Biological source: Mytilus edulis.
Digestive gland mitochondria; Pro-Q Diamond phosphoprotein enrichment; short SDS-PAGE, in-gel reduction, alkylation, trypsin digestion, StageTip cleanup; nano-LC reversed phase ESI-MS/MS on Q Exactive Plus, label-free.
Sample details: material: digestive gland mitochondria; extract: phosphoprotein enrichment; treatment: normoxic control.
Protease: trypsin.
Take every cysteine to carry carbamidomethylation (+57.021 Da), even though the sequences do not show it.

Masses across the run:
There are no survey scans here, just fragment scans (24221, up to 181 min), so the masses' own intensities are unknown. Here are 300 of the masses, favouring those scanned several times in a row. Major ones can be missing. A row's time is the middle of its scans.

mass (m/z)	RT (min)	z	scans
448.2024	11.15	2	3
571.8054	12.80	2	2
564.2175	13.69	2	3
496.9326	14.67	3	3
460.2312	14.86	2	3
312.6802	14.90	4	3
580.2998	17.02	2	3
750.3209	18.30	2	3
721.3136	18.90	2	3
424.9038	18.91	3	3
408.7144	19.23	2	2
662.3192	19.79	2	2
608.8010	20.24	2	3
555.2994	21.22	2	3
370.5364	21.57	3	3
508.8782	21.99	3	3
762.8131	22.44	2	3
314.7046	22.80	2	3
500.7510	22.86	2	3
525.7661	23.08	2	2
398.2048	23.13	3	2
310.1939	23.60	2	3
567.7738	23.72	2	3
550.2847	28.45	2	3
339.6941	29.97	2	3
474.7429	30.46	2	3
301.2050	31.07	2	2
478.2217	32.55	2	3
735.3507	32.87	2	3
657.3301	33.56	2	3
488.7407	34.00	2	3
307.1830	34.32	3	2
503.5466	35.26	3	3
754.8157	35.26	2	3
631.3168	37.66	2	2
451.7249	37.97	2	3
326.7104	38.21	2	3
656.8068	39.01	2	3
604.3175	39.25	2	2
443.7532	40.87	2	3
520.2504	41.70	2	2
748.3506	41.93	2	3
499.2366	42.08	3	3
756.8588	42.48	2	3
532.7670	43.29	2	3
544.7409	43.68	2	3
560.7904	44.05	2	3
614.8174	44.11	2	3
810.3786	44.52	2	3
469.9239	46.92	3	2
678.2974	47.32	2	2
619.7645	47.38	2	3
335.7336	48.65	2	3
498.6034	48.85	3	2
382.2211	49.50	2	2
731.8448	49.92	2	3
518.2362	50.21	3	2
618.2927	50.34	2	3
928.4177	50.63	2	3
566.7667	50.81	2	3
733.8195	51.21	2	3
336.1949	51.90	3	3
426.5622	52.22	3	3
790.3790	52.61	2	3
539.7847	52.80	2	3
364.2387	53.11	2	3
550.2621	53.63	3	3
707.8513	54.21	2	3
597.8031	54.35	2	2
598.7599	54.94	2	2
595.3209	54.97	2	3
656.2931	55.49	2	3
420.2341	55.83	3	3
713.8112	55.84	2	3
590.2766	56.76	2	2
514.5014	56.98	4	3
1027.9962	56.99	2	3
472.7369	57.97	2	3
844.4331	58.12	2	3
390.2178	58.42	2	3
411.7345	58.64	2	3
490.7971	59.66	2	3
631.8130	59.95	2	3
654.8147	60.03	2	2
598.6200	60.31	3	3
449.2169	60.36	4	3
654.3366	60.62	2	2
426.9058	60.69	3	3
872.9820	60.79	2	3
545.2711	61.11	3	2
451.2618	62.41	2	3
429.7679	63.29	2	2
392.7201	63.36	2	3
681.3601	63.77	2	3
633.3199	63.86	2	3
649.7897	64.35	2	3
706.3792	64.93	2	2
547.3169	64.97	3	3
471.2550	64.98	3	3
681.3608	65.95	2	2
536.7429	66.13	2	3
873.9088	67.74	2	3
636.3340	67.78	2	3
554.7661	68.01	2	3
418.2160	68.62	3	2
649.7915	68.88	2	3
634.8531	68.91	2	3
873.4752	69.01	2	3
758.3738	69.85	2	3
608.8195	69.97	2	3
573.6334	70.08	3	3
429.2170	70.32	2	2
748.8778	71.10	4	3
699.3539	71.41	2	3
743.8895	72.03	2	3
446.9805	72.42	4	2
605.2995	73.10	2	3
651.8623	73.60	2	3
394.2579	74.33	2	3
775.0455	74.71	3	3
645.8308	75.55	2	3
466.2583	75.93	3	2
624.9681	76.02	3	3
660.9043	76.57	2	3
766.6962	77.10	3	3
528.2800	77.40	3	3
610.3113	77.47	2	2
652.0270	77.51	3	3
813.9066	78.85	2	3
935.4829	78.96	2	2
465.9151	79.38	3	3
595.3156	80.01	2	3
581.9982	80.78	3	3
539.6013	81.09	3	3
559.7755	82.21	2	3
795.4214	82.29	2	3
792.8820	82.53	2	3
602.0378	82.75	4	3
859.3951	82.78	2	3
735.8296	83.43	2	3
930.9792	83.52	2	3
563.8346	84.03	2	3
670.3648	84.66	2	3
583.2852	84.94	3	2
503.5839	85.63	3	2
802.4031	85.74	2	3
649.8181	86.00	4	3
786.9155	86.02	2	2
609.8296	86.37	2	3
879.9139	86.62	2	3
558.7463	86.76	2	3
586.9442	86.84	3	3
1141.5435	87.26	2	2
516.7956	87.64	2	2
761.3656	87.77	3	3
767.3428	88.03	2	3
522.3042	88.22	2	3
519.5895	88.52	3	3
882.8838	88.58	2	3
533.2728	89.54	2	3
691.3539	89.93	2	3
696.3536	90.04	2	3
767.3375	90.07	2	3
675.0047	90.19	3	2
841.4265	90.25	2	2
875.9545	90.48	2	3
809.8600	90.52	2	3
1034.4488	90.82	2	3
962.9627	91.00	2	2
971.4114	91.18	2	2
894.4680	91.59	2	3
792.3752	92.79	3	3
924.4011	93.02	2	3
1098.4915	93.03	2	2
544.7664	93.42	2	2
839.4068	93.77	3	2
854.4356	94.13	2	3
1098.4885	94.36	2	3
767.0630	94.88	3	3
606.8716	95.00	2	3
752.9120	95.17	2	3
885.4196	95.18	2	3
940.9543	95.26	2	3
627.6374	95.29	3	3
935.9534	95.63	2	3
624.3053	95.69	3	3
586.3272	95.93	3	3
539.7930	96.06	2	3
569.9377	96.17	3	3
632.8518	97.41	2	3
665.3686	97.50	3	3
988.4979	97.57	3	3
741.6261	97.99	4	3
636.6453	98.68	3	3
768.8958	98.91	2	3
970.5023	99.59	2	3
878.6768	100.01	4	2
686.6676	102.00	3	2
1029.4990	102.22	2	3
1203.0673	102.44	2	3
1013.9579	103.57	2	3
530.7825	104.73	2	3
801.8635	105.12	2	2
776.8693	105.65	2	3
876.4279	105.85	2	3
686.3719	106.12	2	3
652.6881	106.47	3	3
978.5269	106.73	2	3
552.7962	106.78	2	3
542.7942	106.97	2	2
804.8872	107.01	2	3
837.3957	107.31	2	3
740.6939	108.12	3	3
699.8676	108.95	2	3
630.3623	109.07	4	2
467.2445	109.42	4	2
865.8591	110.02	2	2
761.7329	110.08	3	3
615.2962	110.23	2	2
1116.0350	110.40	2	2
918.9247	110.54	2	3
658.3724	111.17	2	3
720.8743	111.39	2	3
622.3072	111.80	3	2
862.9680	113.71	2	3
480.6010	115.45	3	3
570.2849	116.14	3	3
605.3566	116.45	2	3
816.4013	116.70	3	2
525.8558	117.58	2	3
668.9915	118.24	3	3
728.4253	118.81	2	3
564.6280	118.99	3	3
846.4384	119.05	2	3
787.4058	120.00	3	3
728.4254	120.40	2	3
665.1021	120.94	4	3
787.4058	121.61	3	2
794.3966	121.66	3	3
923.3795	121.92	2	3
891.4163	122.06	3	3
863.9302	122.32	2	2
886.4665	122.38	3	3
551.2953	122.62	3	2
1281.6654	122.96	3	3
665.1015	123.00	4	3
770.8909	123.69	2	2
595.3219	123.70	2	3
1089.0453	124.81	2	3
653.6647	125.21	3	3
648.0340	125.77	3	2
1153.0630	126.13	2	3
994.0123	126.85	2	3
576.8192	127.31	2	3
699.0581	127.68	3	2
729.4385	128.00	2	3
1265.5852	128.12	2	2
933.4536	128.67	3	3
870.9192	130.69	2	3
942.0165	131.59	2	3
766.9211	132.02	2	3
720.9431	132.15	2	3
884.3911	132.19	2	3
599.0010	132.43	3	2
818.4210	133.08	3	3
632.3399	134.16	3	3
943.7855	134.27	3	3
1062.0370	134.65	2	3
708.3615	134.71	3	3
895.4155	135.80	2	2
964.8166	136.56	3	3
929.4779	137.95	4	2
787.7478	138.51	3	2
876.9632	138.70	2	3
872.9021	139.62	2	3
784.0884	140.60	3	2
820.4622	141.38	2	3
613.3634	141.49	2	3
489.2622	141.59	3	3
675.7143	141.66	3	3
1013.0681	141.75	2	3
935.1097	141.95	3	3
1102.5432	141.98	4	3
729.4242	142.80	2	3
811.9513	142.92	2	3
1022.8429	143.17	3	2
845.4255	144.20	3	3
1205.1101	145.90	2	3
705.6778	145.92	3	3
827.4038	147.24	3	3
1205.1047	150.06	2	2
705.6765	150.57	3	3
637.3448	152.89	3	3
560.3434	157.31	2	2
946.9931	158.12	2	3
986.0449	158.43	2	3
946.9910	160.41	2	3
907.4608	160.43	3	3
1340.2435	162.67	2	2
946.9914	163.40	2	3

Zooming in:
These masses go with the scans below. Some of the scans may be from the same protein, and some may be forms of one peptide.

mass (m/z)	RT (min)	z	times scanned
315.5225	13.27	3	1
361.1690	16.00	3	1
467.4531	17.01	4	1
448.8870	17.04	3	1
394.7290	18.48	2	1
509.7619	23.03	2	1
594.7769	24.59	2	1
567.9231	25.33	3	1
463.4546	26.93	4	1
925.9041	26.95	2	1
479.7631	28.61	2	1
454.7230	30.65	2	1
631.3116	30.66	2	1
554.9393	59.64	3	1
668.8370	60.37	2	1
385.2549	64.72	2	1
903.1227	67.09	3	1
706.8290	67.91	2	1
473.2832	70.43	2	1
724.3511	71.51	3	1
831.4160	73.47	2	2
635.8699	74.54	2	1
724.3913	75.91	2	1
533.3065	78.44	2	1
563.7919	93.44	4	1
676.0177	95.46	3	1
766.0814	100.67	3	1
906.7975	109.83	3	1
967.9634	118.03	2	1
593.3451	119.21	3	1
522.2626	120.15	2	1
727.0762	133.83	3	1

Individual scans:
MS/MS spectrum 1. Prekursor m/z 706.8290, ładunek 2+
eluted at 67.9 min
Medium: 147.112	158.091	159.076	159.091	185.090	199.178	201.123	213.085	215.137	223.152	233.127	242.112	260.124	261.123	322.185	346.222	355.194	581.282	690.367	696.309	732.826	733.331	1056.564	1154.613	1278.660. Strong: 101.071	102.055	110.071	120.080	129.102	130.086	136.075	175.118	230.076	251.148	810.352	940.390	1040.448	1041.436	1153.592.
Explained peaks:
  175.118 y1 +R
  322.185 y2 +F
  581.282 y4 +MQ
  696.309 y5 +D
  810.352 y6 +N
  1040.448 y8 +TE
  159.076 b2 +TG
  260.124 b3 +T
  158.091 y1-NH3
  242.112 b3-H2O
  355.194 b4-H2O
  101.071 immonium Q
  102.055 immonium E
  120.080 immonium F
Shortlist:
* TGTLTENDMQFR | 99%
Protein: Phospholipid-transporting ATPase (MEDL_37742, A0A8S3SYD0)

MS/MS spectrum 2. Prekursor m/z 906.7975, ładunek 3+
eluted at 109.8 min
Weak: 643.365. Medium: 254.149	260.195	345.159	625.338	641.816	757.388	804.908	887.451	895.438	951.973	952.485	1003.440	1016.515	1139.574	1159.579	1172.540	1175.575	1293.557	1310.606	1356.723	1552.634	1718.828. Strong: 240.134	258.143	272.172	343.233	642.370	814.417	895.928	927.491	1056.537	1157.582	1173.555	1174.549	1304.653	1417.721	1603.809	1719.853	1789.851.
Explained peaks:
  272.172 y2 +PR
  642.370 y5 +QNK
  757.388 y6 +D
  814.417 y7 +G
  927.491 y8 +I
  1056.537 y9 +E
  1157.582 y10 +T
  1304.653 y11 +F
  1417.721 y12 +I
  1603.809 y14 +GE
  1718.828 y15 +D
  1789.851 y16 +A
  895.438 y16++
  951.973 y17++ +I
  258.143 b3 +LSG
  625.338 y5-NH3
  1139.574 y10-H2O
  240.134 b3-H2O
Shortlist:
* LSGITSQQIADGEIFTEIGDQNKPR via the M+1 peak | 90%
* LSGITSQQ[+0.9840]IADGEIFTEIGDQNKPR | 5%
Either deamidation, or the instrument picked a heavier isotope.
Protein: Mitochondria-eating protein C-terminal domain-containing protein (MEDL_26482, A0A8S3RVA8)

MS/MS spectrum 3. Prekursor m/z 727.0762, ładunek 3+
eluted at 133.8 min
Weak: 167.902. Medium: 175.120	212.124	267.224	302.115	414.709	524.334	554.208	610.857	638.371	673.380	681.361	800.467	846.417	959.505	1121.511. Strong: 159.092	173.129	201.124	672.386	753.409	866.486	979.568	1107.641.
Explained peaks:
  175.120 y1 +R
  524.334 y4 +HVI
  638.371 y5 +N
  753.409 y6 +D
  866.486 y7 +I
  979.568 y8 +I
  1107.641 y9 +Q
  610.857 y10++ +L
  846.417 b8
  959.505 b9 +L
  414.709 b8-H2O++
Shortlist:
* DGTKIETTLLQIIDNHVIR | 99%
Protein: Large ribosomal subunit protein uL3m (MEDL_61899, A0A8S3V8X9)

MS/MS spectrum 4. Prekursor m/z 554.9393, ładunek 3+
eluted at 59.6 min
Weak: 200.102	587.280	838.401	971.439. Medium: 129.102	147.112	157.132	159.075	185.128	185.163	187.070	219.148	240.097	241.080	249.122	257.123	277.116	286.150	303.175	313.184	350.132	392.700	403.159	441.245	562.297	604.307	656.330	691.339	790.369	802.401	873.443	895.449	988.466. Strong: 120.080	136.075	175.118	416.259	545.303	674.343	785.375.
Explained peaks:
  175.118 y1 +R
  303.175 y2 +Q
  416.259 y3 +I
  545.303 y4 +E
  674.343 y5 +E
  802.401 y6 +Q
  873.443 y7 +A
  988.466 y8 +D
  185.128 b2 +LA
  313.184 b3 +Q
  441.245 b4 +Q
  604.307 b5 +Y
  790.369 b7 +AD
  286.150 y2-NH3
  656.330 y5-H2O
  785.375 y6-NH3
  392.700 y6-H2O++
  587.280 b5-NH3
  157.132 a2
  159.075 AD-CO internal
  187.070 AD internal
  200.102 AQ internal
  257.123 QQ internal
  350.132 YAD internal
  136.075 immonium Y
Shortlist:
* LAQQYADAQEEIQR | 99%
Protein: RDX (MEDL_36806, A0A8S3T3C9)

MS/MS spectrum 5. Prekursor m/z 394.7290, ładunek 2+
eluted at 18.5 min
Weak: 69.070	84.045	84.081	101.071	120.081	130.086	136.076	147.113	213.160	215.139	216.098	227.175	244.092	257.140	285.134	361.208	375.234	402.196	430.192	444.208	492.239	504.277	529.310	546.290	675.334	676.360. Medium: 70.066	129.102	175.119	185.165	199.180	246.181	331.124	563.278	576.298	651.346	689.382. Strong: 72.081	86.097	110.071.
Explained peaks:
  147.113 y1 +K
  246.181 y2 +V
  361.208 y3 +D
  576.298 y5 +SQ
  689.382 y6 +L
  213.160 b2 +VL
  129.102 y1-H2O
  130.086 y1-NH3
  185.165 a2
  216.098 SQ internal
  244.092 QD internal
  331.124 SQD internal
  430.192 SQDV internal
  444.208 LSQD internal
  72.081 immonium V
  84.045 immonium Q-NH3
  84.081 immonium K-NH3
  86.097 immonium L/I
  101.071 immonium Q
Shortlist:
* VLSQDVK | 98%
Protein: RDX (MEDL_36806, A0A8S3T3C9)

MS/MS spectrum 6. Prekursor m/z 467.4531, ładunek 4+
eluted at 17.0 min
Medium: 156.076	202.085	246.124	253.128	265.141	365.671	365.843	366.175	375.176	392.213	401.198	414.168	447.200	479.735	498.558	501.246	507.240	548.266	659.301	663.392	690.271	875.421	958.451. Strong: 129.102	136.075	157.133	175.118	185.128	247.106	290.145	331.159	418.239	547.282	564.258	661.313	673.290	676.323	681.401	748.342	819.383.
Explained peaks:
  175.118 y1 +R
  290.145 y2 +D
  418.239 y3 +K
  547.282 y4 +E
  676.323 y5 +E
  875.421 y7 +AQ
  659.301 y11++
  265.141 y4-H2O++
  958.451 y8-CH4SO
  690.271 b6-H2O
  414.168 b7-H2O++
  136.075 immonium Y
Shortlist:
* QYEESAHM[+15.9949]AQEEKDR | 99%
Protein: RDX (MEDL_36806, A0A8S3T3C9)
Likely co-fragmented peptide: LASPGDASSK, 2+, precursor 466.74. Ions: b2 185.128, y4 392.213, y5 507.240, y6 564.258, y7 661.313, y8 748.342, y9 819.383

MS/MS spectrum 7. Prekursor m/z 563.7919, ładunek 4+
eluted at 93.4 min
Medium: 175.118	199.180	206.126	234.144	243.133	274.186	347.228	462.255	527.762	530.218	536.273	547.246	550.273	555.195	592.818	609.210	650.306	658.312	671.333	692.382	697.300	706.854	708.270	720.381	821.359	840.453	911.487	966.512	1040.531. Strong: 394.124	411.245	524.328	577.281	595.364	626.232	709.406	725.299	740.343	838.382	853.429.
Explained peaks:
  175.118 y1 +R
  274.186 y2 +V
  411.245 y3 +H
  206.126 y3++
  524.328 y4 +I
  595.364 y5 +A
  709.406 y6 +N
  840.453 y7 +M
  911.487 y8 +A
  1040.531 y9 +E
  530.218 b4
  658.312 b5 +K
  550.273 b9++
  671.333 b11++ +IE
  706.854 b12++ +A
  692.382 y6-NH3
  243.133 IE internal
Shortlist:
* DREEKEQALIEAMNAIHVR | 99%
Protein: RDX (MEDL_36806, A0A8S3T3C9)
Likely co-fragmented peptide: DNGMHAVIIYDDLSK, 3+, precursor 564.27. Ions: y2 234.144, y3 347.228, y4 462.255, b5 555.195, y5 577.281, b6 626.232, b7 725.299, y6 740.343, b8 838.382, y7 853.429, y8 966.512

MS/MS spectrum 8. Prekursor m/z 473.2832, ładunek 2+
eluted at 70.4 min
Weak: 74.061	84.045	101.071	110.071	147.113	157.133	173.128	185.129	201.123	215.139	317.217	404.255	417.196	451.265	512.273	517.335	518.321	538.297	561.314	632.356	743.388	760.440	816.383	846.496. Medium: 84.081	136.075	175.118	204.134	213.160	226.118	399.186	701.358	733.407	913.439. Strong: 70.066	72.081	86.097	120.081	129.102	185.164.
Explained peaks:
  147.113 y1 +K
  204.134 y2 +G
  317.217 y3 +I
  517.335 y5 +IS
  632.356 y6 +D
  733.407 y7 +T
  846.496 y8 +L
  213.160 b2 +VL
  129.102 y1-H2O
  185.164 a2
  417.196 TDIS internal
  72.081 immonium V
  74.061 immonium T
  84.081 immonium K-NH3
  86.097 immonium L/I
Shortlist:
* VLTDISIGK | 99%
Protein: Mitochondria-eating protein C-terminal domain-containing protein (MEDL_26482, A0A8S3RVA8)

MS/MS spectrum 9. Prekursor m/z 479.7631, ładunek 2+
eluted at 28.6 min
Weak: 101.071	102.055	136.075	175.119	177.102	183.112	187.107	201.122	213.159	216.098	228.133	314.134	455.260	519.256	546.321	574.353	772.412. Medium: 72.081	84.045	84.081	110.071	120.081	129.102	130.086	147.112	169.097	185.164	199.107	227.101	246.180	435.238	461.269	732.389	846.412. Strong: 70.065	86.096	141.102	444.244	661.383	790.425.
Explained peaks:
  147.112 y1 +K
  246.180 y2 +V
  461.269 y4 +SQ
  574.353 y5 +L
  661.383 y6 +S
  790.425 y7 +E
  444.244 y8++ +P
  169.097 b2 +AP
  129.102 y1-H2O
  130.086 y1-NH3
  772.412 y7-H2O
  435.238 y8-H2O++
  141.102 a2
  183.112 SL-H2O internal
  199.107 PE-CO internal
  201.122 SL internal
  216.098 SQ internal
  227.101 PE internal
  228.133 QV internal
  314.134 PES internal
  70.065 immonium P
  72.081 immonium V
  84.045 immonium E-H2O
  84.081 immonium K-NH3
  86.096 immonium L/I
  101.071 immonium Q
  102.055 immonium E
Shortlist:
* APESLSQVK | 99%
Protein: Haloacid dehalogenase-like hydrolase domain-containing 5 (MEDL_65606, A0A8S3VKH6)

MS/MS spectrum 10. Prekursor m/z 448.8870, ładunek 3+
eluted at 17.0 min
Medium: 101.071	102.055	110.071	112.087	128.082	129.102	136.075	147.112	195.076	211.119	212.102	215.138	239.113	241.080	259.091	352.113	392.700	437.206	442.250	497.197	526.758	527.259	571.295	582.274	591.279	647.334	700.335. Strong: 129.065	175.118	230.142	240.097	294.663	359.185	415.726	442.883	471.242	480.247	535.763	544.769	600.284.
Explained peaks:
  175.118 y1 +R
  230.142 y3++ +QR
  294.663 y4++ +E
  359.185 y5++ +E
  415.726 y6++ +L
  480.247 y7++ +E
  544.769 y8++ +E
  442.250 y3-NH3
  571.295 y4-NH3
  700.335 y5-NH3
  471.242 y7-H2O++
  535.763 y8-H2O++
  600.284 y9-NH3++
  239.113 b2-H2O
  240.097 b2-NH3
  497.197 b4-H2O
  101.071 a1
  442.883 precursor-H2O+++
  241.080 EE-H2O internal
  259.091 EE internal
  102.055 immonium E
  112.087 immonium R-NH3
Shortlist:
* QQEELEEQRR | 99%
Protein: RDX (MEDL_36806, A0A8S3T3C9)

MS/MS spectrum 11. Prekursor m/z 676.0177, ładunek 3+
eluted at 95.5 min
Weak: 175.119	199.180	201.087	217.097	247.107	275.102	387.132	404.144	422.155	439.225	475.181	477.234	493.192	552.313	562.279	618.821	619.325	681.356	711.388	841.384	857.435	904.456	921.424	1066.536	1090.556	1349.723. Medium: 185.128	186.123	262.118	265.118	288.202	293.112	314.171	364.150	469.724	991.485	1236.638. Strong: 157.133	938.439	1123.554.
Explained peaks:
  175.119 y1 +R
  439.225 y3 +TY
  552.313 y4 +I
  681.356 y5 +E
  841.384 y6 +C
  938.439 y7 +P
  469.724 y7++
  1066.536 y8 +K
  1123.554 y9 +G
  562.279 y9++
  1236.638 y10 +I
  618.821 y10++
  1349.723 y11 +L
  185.128 b2 +AL
  314.171 b3 +E
  477.234 b4 +Y
  157.133 a2
  186.123 GK internal
  201.087 EA internal
  247.107 TY-H2O internal
  265.118 TY internal
  275.102 EY-H2O internal
  293.112 EY internal
  364.150 YEA internal
  387.132 PCE internal
  404.144 EYE-H2O internal
  422.155 EYE internal
  493.192 EYEA internal
  619.325 y10++ isotope
Shortlist:
* ALEYEALIGKPCEITYR | 99%
Protein: Haloacid dehalogenase-like hydrolase domain-containing 5 (MEDL_65606, A0A8S3VKH6)

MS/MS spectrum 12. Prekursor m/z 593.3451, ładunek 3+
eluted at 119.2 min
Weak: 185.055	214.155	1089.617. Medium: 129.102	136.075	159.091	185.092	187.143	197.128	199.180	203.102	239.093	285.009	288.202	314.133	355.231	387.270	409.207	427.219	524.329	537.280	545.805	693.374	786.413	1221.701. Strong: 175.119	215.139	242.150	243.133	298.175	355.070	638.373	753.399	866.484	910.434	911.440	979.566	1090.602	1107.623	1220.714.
Compared with scan 3, this peptide measures about 401.19 Da lighter. Recurring here: scan 3's y1, y4, y5, y6, y7, y8 and y9.
Explained peaks:
  175.119 y1 +R
  288.202 y2 +I
  387.270 y3 +V
  524.329 y4 +H
  638.373 y5 +N
  753.399 y6 +D
  866.484 y7 +I
  979.566 y8 +I
  1107.623 y9 +Q
  1220.714 y10 +L
  243.133 b2 +IE
  1089.617 y9-H2O
  1090.602 y9-NH3
  545.805 y9-NH3++
  427.219 b4-H2O
  215.139 a2
  185.092 TT-H2O internal
  203.102 TT internal
  214.155 LQ-CO internal
  242.150 LQ internal
  355.231 LLQ internal
Shortlist:
* IETTLLQIIDNHVIR | 99%
Protein: Large ribosomal subunit protein uL3m (MEDL_61899, A0A8S3V8X9)

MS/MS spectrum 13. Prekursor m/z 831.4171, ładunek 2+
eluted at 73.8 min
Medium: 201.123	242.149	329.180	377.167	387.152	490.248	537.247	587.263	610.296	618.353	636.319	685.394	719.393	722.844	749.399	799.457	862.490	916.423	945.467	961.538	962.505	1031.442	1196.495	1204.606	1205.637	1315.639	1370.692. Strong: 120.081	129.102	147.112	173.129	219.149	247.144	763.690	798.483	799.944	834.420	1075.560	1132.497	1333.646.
Explained peaks:
  147.112 y1 +K
  377.167 y3 +DD
  490.248 y4 +I
  719.393 y6 +TK
  834.420 y7 +N[+0.9840]
  1075.560 y9 +LQ
  1204.606 y10 +E
  1333.646 y11 +E
  201.123 b2 +SL
  329.180 b3 +Q
  587.263 b5 +EE
  129.102 y1-H2O
  1315.639 y11-H2O
  722.844 y12-NH3++
  173.129 a2
  387.152 QEE internal
Shortlist:
* SLQEELQN[+0.9840]TKIDDK | 99%
Protein: RDX (MEDL_36806, A0A8S3T3C9)

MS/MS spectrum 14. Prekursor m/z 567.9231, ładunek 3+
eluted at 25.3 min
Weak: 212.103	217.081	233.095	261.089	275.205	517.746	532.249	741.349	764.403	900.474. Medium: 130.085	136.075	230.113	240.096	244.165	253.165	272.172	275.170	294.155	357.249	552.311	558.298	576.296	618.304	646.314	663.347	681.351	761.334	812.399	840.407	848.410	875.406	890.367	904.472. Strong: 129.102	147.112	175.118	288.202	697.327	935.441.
Explained peaks:
  147.112 y1 +K
  275.205 y2 +K
  552.311 y4 +NY
  681.351 y5 +E
  812.399 y6 +M
  532.249 b4
  761.334 b6 +ND
  890.367 b7 +E
  129.102 y1-H2O
  130.085 y1-NH3
  663.347 y5-H2O
  253.165 b2-NH3
  697.327 b6-CH4SO
  136.075 immonium Y
Shortlist:
* LRDM[+15.9949]NDEMENYKK | 99%
Protein: RDX (MEDL_36806, A0A8S3T3C9)

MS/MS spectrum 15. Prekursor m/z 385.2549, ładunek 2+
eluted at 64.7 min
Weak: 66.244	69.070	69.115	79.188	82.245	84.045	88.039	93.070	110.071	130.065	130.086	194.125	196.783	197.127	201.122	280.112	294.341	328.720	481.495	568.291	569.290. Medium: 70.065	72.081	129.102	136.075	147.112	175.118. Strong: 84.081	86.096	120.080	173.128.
Explained peaks: none made
Shortlist: no peptide assigned

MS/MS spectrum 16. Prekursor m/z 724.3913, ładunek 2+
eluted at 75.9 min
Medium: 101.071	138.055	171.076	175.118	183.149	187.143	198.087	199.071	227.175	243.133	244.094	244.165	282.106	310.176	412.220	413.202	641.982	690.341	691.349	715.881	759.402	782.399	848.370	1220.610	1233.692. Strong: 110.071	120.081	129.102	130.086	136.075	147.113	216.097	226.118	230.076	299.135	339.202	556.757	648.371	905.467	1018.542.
Explained peaks:
  147.113 y1 +K
  310.176 y2 +Y
  648.371 y5 +PQL
  905.467 y7 +EQ
  1018.542 y8 +L
  216.097 b2 +QS
  129.102 y1-H2O
  130.086 y1-NH3
  759.402 y6-NH3
  198.087 b2-H2O
  199.071 b2-NH3
  299.135 b3-H2O
  412.220 b4-H2O
  413.202 b4-NH3
  782.399 b7-H2O
  101.071 a1
  715.881 precursor-NH3++
  226.118 QP internal
  227.175 LL internal
  243.133 LE internal
  339.202 PQL internal
  136.075 immonium Y
Shortlist:
* QSTLLEQPQLYK | 99%
Protein: Phospholipid-transporting ATPase (MEDL_37742, A0A8S3SYD0)

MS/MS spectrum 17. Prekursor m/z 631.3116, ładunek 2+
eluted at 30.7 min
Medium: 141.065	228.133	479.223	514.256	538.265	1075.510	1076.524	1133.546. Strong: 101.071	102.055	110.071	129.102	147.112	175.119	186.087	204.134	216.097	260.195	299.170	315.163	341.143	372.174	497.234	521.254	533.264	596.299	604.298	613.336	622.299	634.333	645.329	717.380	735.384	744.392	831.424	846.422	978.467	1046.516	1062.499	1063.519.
Explained peaks:
  175.119 y1 +R
  533.264 y4 +ETQ
  604.298 y5 +A
  717.380 y6 +L
  846.422 y7 +E
  1062.499 y9 +SE
  1133.546 y10 +A
  479.223 y8-H2O++
  101.071 a1
  622.299 precursor-H2O++
  372.174 EEL internal
  102.055 immonium E
Shortlist:
* QASEELAETQR | 90%
Protein: DNAH (MEDL_19090, A0A8S3RCY8)
Likely co-fragmented peptide: ANPDQTLSTEGK, 2+, precursor 630.81. Ions: y1 147.112, b2 186.087, y2 204.134, y5 521.254, y6 634.333, y7 735.384, y9 978.467

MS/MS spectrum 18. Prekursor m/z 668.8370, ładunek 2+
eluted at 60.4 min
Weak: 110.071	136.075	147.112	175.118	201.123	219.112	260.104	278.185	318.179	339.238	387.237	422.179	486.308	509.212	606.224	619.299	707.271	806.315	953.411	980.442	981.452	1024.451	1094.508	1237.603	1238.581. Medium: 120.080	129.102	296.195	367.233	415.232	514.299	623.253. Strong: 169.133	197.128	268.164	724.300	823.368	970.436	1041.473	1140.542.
Explained peaks:
  175.118 y1 +R
  422.179 y3 +CS
  509.212 y4 +S
  623.253 y5 +N
  724.300 y6 +T
  823.368 y7 +V
  970.436 y8 +F
  1041.473 y9 +A
  1140.542 y10 +V
  1237.603 y11 +P
  619.299 y11++
  197.128 b2 +VP
  296.195 b3 +V
  367.233 b4 +A
  514.299 b5 +F
  606.224 y5-NH3
  707.271 y6-NH3
  953.411 y8-NH3
  1024.451 y9-NH3
  278.185 b3-H2O
  169.133 a2
  339.238 a4
  486.308 a5
  201.123 VT internal
  219.112 AF internal
  268.164 PVA internal
  318.179 VAF internal
  415.232 PVAF internal
  120.080 immonium F
Shortlist:
* VPVAFVTNSCSR | 99%
Protein: Haloacid dehalogenase-like hydrolase domain-containing 5 (MEDL_65606, A0A8S3VKH6)

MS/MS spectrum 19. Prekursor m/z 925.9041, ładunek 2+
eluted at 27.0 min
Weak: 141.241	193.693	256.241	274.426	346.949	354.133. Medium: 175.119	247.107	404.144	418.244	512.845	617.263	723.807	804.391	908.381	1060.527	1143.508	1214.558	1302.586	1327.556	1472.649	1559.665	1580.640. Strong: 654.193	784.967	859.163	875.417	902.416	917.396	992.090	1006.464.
Against scan 6, this peptide measures about 15.99 Da lighter. Shared peaks include scan 6's y1, y3 and y7.
Explained peaks:
  175.119 y1 +R
  418.244 y3 +KD
  804.391 y6 +QEE
  875.417 y7 +A
  1006.464 y8 +M
  1143.508 y9 +H
  1214.558 y10 +A
  1559.665 y13 +EES
  404.144 b3-NH3
  917.396 precursor-NH3++
Shortlist:
* QYEESAHMAQEEKDR | 99%
Protein: RDX (MEDL_36806, A0A8S3T3C9)

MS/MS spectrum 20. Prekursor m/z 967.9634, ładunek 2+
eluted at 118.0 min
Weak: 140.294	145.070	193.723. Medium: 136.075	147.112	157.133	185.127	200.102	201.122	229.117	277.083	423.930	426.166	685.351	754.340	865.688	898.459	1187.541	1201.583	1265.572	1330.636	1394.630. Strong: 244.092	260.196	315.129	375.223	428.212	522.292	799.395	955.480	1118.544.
Explained peaks:
  147.112 y1 +K
  260.196 y2 +I
  375.223 y3 +D
  522.292 y4 +F
  685.351 y5 +Y
  799.395 y6 +N
  898.459 y7 +V
  955.480 y8 +G
  1118.544 y9 +Y
  1265.572 y10 +M[+15.9949]
  1394.630 y11 +E
  185.127 b2 +IA
  428.212 b4 +QD
  1201.583 y10-CH4SO
  157.133 a2
  200.102 AQ internal
  201.122 DL-CO internal
  229.117 DL internal
  244.092 QD internal
  277.083 EM[+15.9949] internal
  315.129 AQD internal
  426.166 YFD internal
  136.075 immonium Y
Shortlist:
* IAQDLEM[+15.9949]YGVNYFDIK | 99%
Protein: RDX (MEDL_36806, A0A8S3T3C9)

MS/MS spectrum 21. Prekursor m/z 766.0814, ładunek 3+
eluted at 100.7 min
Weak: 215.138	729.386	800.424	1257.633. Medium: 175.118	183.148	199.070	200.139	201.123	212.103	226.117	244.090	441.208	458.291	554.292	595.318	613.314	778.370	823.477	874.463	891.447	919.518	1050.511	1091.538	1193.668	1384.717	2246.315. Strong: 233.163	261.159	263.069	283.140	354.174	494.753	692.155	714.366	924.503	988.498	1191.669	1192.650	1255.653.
Explained peaks:
  175.118 y1 +R
  778.370 y6
  891.447 y7 +L
  988.498 y8 +P
  494.753 y8++
  1255.653 y11 +PGL
  261.159 b2 +FL
  729.386 b7
  800.424 b8 +A
  613.314 y5-CH4SO
  714.366 y6-CH4SO
  924.503 y8-CH4SO
  233.163 a2
  283.140 PNA internal
  354.174 PNAA internal
  595.318 PNAAIQ internal
Shortlist:
* FLVSPNAAIQPGLPLTAM[+15.9949]HFR | 90%
Protein: Large ribosomal subunit protein uL3m (MEDL_61899, A0A8S3V8X9)

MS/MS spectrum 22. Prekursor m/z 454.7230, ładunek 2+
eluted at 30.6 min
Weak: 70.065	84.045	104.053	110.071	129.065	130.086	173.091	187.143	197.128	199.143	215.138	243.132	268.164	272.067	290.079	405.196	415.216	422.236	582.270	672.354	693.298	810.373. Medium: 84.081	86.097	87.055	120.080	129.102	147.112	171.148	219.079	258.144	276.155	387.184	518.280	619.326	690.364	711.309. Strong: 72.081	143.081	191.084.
Explained peaks:
  147.112 y1 +K
  276.155 y2 +E
  405.196 y3 +E
  518.280 y4 +L
  619.326 y5 +T
  690.364 y6 +A
  219.079 b2 +SM
  129.102 y1-H2O
  130.086 y1-NH3
  258.144 y2-H2O
  387.184 y3-H2O
  672.354 y6-H2O
  191.084 a2
  415.216 ATLE internal
  84.045 immonium E-H2O
  84.081 immonium K-NH3
  86.097 immonium L/I
  104.053 immonium M
Shortlist:
* SMATLEEK | 99%
Protein: RDX (MEDL_36806, A0A8S3T3C9)

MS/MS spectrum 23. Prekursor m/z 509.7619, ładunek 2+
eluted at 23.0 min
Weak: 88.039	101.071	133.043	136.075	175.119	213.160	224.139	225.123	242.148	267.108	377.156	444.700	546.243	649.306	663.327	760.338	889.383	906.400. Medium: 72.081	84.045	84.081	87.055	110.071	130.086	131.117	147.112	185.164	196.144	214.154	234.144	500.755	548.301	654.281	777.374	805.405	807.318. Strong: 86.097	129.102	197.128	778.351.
Explained peaks:
  147.112 y1 +K
  234.144 y2 +S
  548.301 y5 +SNL
  663.327 y6 +D
  777.374 y7 +N
  242.148 b2 +QL
  129.102 y1-H2O
  130.086 y1-NH3
  760.338 y7-NH3
  224.139 b2-H2O
  225.123 b2-NH3
  654.281 b6-H2O
  101.071 a1
  214.154 a2
  500.755 precursor-H2O++
  84.045 immonium Q-NH3
  84.081 immonium K-NH3
  86.097 immonium L/I
  87.055 immonium N
  88.039 immonium D
Shortlist:
* QLNDSNLSK | 99%
Protein: Paramyosin (MEDL_24660, A0A8S3RM96)

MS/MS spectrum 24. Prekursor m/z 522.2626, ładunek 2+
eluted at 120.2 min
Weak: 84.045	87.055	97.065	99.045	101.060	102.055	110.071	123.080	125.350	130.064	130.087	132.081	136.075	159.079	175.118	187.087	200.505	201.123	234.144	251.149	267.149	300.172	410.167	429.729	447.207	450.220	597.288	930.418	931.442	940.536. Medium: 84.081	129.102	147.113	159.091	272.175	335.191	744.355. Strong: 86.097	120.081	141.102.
Explained peaks:
  147.113 y1 +K
  234.144 y2 +S
  335.191 y3 +T
  450.220 y4 +D
  597.288 y5 +F
  744.355 y6 +F
  300.172 b2 +IW
  129.102 y1-H2O
  130.087 y1-NH3
  272.175 a2
  410.167 FFD internal
  84.081 immonium K-NH3
  86.097 immonium L/I
  120.081 immonium F
  159.091 immonium W
Shortlist:
* IWFFDTSK | 99%
Protein: Store-operated calcium entry regulator STIMATE (MEDL_46144, A0A8S3TJ13)

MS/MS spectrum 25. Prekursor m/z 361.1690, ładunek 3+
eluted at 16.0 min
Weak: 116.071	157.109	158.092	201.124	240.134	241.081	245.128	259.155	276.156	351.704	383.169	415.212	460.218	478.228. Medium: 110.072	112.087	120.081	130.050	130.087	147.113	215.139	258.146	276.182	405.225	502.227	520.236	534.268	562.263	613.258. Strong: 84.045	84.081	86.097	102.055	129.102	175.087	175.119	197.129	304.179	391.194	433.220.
Explained peaks:
  175.119 y1 +R
  391.194 y3 +SE
  520.236 y4 +E
  304.179 b2 +RF
  433.220 b3 +E
  562.263 b4 +E
  157.109 y1-H2O
  158.092 y1-NH3
  502.227 y4-H2O
  415.212 b3-H2O
  276.182 a2
  405.225 a3
  534.268 a4
  84.045 immonium E-H2O
  102.055 immonium E
  112.087 immonium R-NH3
  120.081 immonium F
Shortlist:
* RFEEESER | 99%
Protein: RDX (MEDL_36806, A0A8S3T3C9)

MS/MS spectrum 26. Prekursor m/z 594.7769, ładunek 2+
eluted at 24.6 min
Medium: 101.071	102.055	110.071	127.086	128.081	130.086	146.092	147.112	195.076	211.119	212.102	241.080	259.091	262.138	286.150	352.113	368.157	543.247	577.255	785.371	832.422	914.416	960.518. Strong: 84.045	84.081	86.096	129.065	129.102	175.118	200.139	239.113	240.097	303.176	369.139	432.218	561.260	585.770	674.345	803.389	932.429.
Explained peaks:
  175.118 y1 +R
  303.176 y2 +Q
  432.218 y3 +E
  561.260 y4 +E
  674.345 y5 +L
  803.389 y6 +E
  932.429 y7 +E
  286.150 y2-NH3
  543.247 y4-H2O
  785.371 y6-H2O
  914.416 y7-H2O
  239.113 b2-H2O
  240.097 b2-NH3
  368.157 b3-H2O
  369.139 b3-NH3
  101.071 a1
  585.770 precursor-H2O++
  241.080 EE-H2O internal
  259.091 EE internal
  84.045 immonium E-H2O
  86.096 immonium L/I
  102.055 immonium E
Shortlist:
* QQEELEEQR | 99%
Protein: RDX (MEDL_36806, A0A8S3T3C9)

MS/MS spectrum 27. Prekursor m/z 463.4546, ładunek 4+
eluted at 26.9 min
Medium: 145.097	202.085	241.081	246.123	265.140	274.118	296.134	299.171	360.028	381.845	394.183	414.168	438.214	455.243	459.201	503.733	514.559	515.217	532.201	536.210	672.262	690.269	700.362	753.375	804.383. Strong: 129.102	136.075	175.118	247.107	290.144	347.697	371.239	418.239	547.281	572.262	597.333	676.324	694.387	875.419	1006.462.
The same neutral mass as scan 19, in a different charge state and at about the same time. Recurring here: that scan's y1, y3, y6, y7 and y8.
Explained peaks:
  175.118 y1 +R
  290.144 y2 +D
  418.239 y3 +K
  547.281 y4 +E
  676.324 y5 +E
  804.383 y6 +Q
  875.419 y7 +A
  438.214 y7++
  1006.462 y8 +M
  503.733 y8++
  572.262 y9++ +H
  381.845 y9+++
  265.140 y4-H2O++
  394.183 y6-NH3++
  274.118 b2-H2O
  532.201 b4-H2O
  690.269 b6-H2O
  414.168 b7-H2O++
  459.201 precursor-NH3++++
  296.134 SAH internal
  136.075 immonium Y
Shortlist:
* QYEESAHMAQEEKDR | 99%
Protein: RDX (MEDL_36806, A0A8S3T3C9)

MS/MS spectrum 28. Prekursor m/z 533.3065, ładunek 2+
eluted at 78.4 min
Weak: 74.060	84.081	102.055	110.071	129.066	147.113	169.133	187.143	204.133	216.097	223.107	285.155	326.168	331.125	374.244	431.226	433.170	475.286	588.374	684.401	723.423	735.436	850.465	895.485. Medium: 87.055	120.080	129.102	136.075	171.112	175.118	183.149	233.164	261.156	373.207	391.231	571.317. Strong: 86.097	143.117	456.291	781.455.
Explained peaks:
  175.118 y1 +R
  456.291 y4 +PAI
  571.317 y5 +D
  684.401 y6 +L
  781.455 y7 +P
  391.231 y7++
  171.112 b2 +GL
  285.155 b3 +N
  143.117 a2
  326.168 PLD internal
  86.097 immonium L/I
  87.055 immonium N
Shortlist:
* GLNPLDPAIR | 99%
Protein: Haloacid dehalogenase-like hydrolase domain-containing 5 (MEDL_65606, A0A8S3VKH6)
Likely co-fragmented peptide: TNDFLTIGGK, 2+, precursor 533.28. Ions: y1 147.113, y2 204.133, b2 216.097, y3 261.156, b3 331.125, y5 475.286, y7 735.436, y8 850.465

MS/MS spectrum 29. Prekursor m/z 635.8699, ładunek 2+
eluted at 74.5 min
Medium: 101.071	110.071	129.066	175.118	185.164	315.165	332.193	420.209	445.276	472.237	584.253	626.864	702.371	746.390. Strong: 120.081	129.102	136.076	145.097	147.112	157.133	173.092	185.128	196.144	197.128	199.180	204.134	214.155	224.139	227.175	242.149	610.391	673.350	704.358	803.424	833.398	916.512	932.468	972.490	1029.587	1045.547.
Explained peaks:
  147.112 y1 +K
  204.134 y2 +G
  332.193 y3 +Q
  445.276 y4 +L
  702.371 y6 +QE
  803.424 y7 +T
  916.512 y8 +L
  1029.587 y9 +I
  242.149 b2 +QI
  129.102 y1-H2O
  315.165 y3-NH3
  224.139 b2-H2O
  101.071 a1
  214.155 a2
  626.864 precursor-H2O++
  472.237 LTQE internal
Shortlist:
* QIILTQELQGK | 99%
Protein: Mitochondria-eating protein C-terminal domain-containing protein (MEDL_26482, A0A8S3RVA8)

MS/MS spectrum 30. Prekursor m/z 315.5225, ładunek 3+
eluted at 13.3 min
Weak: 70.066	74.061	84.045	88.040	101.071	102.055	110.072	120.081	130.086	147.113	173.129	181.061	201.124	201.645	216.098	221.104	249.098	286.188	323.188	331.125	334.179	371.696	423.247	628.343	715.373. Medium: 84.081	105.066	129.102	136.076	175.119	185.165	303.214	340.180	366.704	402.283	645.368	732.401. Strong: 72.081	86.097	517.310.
Relative to scan 5, the neutral mass is about 156.10 Da heavier. Moved by the same mass: scan 5's y1 to 303.214 (y2 here), y2 to 402.283 (y3 here), y3 to 517.310 (y4 here), y5 to 732.401 (y6 here).
Explained peaks:
  175.119 y1 +R
  303.214 y2 +K
  402.283 y3 +V
  201.645 y3++
  517.310 y4 +D
  645.368 y5 +Q
  323.188 y5++
  732.401 y6 +S
  366.704 y6++
  423.247 y7++ +L
  286.188 y2-NH3
  628.343 y5-NH3
  715.373 y6-NH3
  185.165 a2
  173.129 LS-CO internal
  201.124 LS internal
  216.098 SQ internal
  331.125 SQD internal
  72.081 immonium V
  84.045 immonium Q-NH3
  84.081 immonium K-NH3
  86.097 immonium L/I
  88.040 immonium D
  101.071 immonium Q
Shortlist:
* VLSQDVKR | 99%
Protein: RDX (MEDL_36806, A0A8S3T3C9)

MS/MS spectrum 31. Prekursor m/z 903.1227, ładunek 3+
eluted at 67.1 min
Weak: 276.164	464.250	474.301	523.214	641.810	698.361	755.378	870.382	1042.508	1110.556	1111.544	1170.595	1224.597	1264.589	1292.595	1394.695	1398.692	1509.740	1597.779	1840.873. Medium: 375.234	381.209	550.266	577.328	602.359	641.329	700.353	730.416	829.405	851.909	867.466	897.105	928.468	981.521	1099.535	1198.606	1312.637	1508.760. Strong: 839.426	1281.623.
Explained peaks: none made
Shortlist: no reliable match

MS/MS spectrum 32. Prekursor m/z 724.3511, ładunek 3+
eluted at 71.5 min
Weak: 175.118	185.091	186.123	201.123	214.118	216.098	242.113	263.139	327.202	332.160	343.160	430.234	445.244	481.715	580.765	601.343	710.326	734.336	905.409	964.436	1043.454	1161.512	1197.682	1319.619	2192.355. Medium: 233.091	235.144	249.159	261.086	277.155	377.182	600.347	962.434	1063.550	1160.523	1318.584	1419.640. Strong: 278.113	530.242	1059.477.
Explained peaks:
  175.118 y1 +R
  734.336 y5
  905.409 y7 +GN
  962.434 y8 +G
  481.715 y8++
  1059.477 y9 +P
  530.242 y9++
  1160.523 y10 +T
  580.765 y10++
  1318.584 y12 +GT
  1419.640 y13 +T
  710.326 y13++
  278.113 b2 +YN
  377.182 b3 +V
  261.086 b2-NH3
  186.123 NV-CO internal
  201.123 VT internal
  214.118 NV internal
  235.144 YV-CO internal
  249.159 LY-CO internal
  263.139 YV internal
  277.155 LY internal
  327.202 NVL internal
Shortlist:
* YNVLYVTGTTPGGNHCYVR | 99%
Protein: Large ribosomal subunit protein uL3m (MEDL_61899, A0A8S3V8X9)

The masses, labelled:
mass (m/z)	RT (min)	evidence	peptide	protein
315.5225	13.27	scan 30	VLSQDVKR	RDX (A0A8S3T3C9)
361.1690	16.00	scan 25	RFEEESER	RDX (A0A8S3T3C9)
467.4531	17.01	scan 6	QYEESAHM[+15.9949]AQEEKDR	RDX (A0A8S3T3C9)
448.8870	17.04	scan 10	QQEELEEQRR	RDX (A0A8S3T3C9)
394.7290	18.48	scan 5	VLSQDVK	RDX (A0A8S3T3C9)
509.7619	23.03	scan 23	QLNDSNLSK	Paramyosin (A0A8S3RM96)
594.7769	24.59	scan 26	QQEELEEQR	RDX (A0A8S3T3C9)
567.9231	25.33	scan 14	LRDM[+15.9949]NDEMENYKK	RDX (A0A8S3T3C9)
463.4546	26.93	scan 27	QYEESAHMAQEEKDR	RDX (A0A8S3T3C9)
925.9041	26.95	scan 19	QYEESAHMAQEEKDR	RDX (A0A8S3T3C9)
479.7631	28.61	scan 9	APESLSQVK	Haloacid dehalogenase-like hydrolase domain-containing 5 (A0A8S3VKH6)
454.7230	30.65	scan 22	SMATLEEK	RDX (A0A8S3T3C9)
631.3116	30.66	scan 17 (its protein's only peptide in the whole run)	QASEELAETQR	DNAH (A0A8S3RCY8) (rests on one peptide)
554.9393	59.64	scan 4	LAQQYADAQEEIQR	RDX (A0A8S3T3C9)
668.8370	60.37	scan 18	VPVAFVTNSCSR	Haloacid dehalogenase-like hydrolase domain-containing 5 (A0A8S3VKH6)
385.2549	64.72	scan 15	unlabelled	-
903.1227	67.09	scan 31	unlabelled	-
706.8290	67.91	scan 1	TGTLTENDMQFR	Phospholipid-transporting ATPase (A0A8S3SYD0)
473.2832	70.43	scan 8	VLTDISIGK	Mitochondria-eating protein C-terminal domain-containing protein (A0A8S3RVA8)
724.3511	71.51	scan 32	YNVLYVTGTTPGGNHCYVR	Large ribosomal subunit protein uL3m (A0A8S3V8X9)
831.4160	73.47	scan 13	SLQEELQN[+0.9840]TKIDDK	RDX (A0A8S3T3C9)
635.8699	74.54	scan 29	QIILTQELQGK	Mitochondria-eating protein C-terminal domain-containing protein (A0A8S3RVA8)
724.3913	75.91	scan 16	QSTLLEQPQLYK	Phospholipid-transporting ATPase (A0A8S3SYD0)
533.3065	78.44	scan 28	GLNPLDPAIR	Haloacid dehalogenase-like hydrolase domain-containing 5 (A0A8S3VKH6)
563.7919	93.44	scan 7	DREEKEQALIEAMNAIHVR	RDX (A0A8S3T3C9)
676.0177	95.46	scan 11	ALEYEALIGKPCEITYR	Haloacid dehalogenase-like hydrolase domain-containing 5 (A0A8S3VKH6)
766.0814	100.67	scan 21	FLVSPNAAIQPGLPLTAM[+15.9949]HFR	Large ribosomal subunit protein uL3m (A0A8S3V8X9)
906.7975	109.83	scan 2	LSGITSQQIADGEIFTEIGDQNKPR via the M+1 peak	Mitochondria-eating protein C-terminal domain-containing protein (A0A8S3RVA8)
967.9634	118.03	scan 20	IAQDLEM[+15.9949]YGVNYFDIK	RDX (A0A8S3T3C9)
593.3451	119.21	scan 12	IETTLLQIIDNHVIR	Large ribosomal subunit protein uL3m (A0A8S3V8X9)
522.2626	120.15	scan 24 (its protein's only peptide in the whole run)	IWFFDTSK	Store-operated calcium entry regulator STIMATE (A0A8S3TJ13) (rests on one peptide)
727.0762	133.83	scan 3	DGTKIETTLLQIIDNHVIR	Large ribosomal subunit protein uL3m (A0A8S3V8X9)

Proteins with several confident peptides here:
- Scans 1 and 16: 2 peptides of Phospholipid-transporting ATPase (MEDL_37742, A0A8S3SYD0). These scans cover residues 1016-1027 and 1522-1533 of its 1753 residues.
- Scans 2, 8 and 29: 3 peptides of Mitochondria-eating protein C-terminal domain-containing protein (MEDL_26482, A0A8S3RVA8). These scans cover residues 204-228 and 345-364 of its 438 residues.
- Scans 3, 12, 21 and 32: 4 peptides of Large ribosomal subunit protein uL3m (MEDL_61899, A0A8S3V8X9). These scans cover residues 116-134, 192-212 and 294-312 of its 369 residues.
- Scans 4, 5, 6, 7, 10, 13, 14, 19, 20, 22, 25, 26, 27 and 30: 12 peptides of RDX (MEDL_36806, A0A8S3T3C9). These scans cover residues 65-72, 194-209, 346-353, 365-387, 395-431, 448-466 and 552-565 of its 605 residues.
- Scans 9, 11, 18 and 28: 4 peptides of Haloacid dehalogenase-like hydrolase domain-containing 5 (MEDL_65606, A0A8S3VKH6). These scans cover residues 52-61, 75-86, 215-223 and 265-281 of its 429 residues.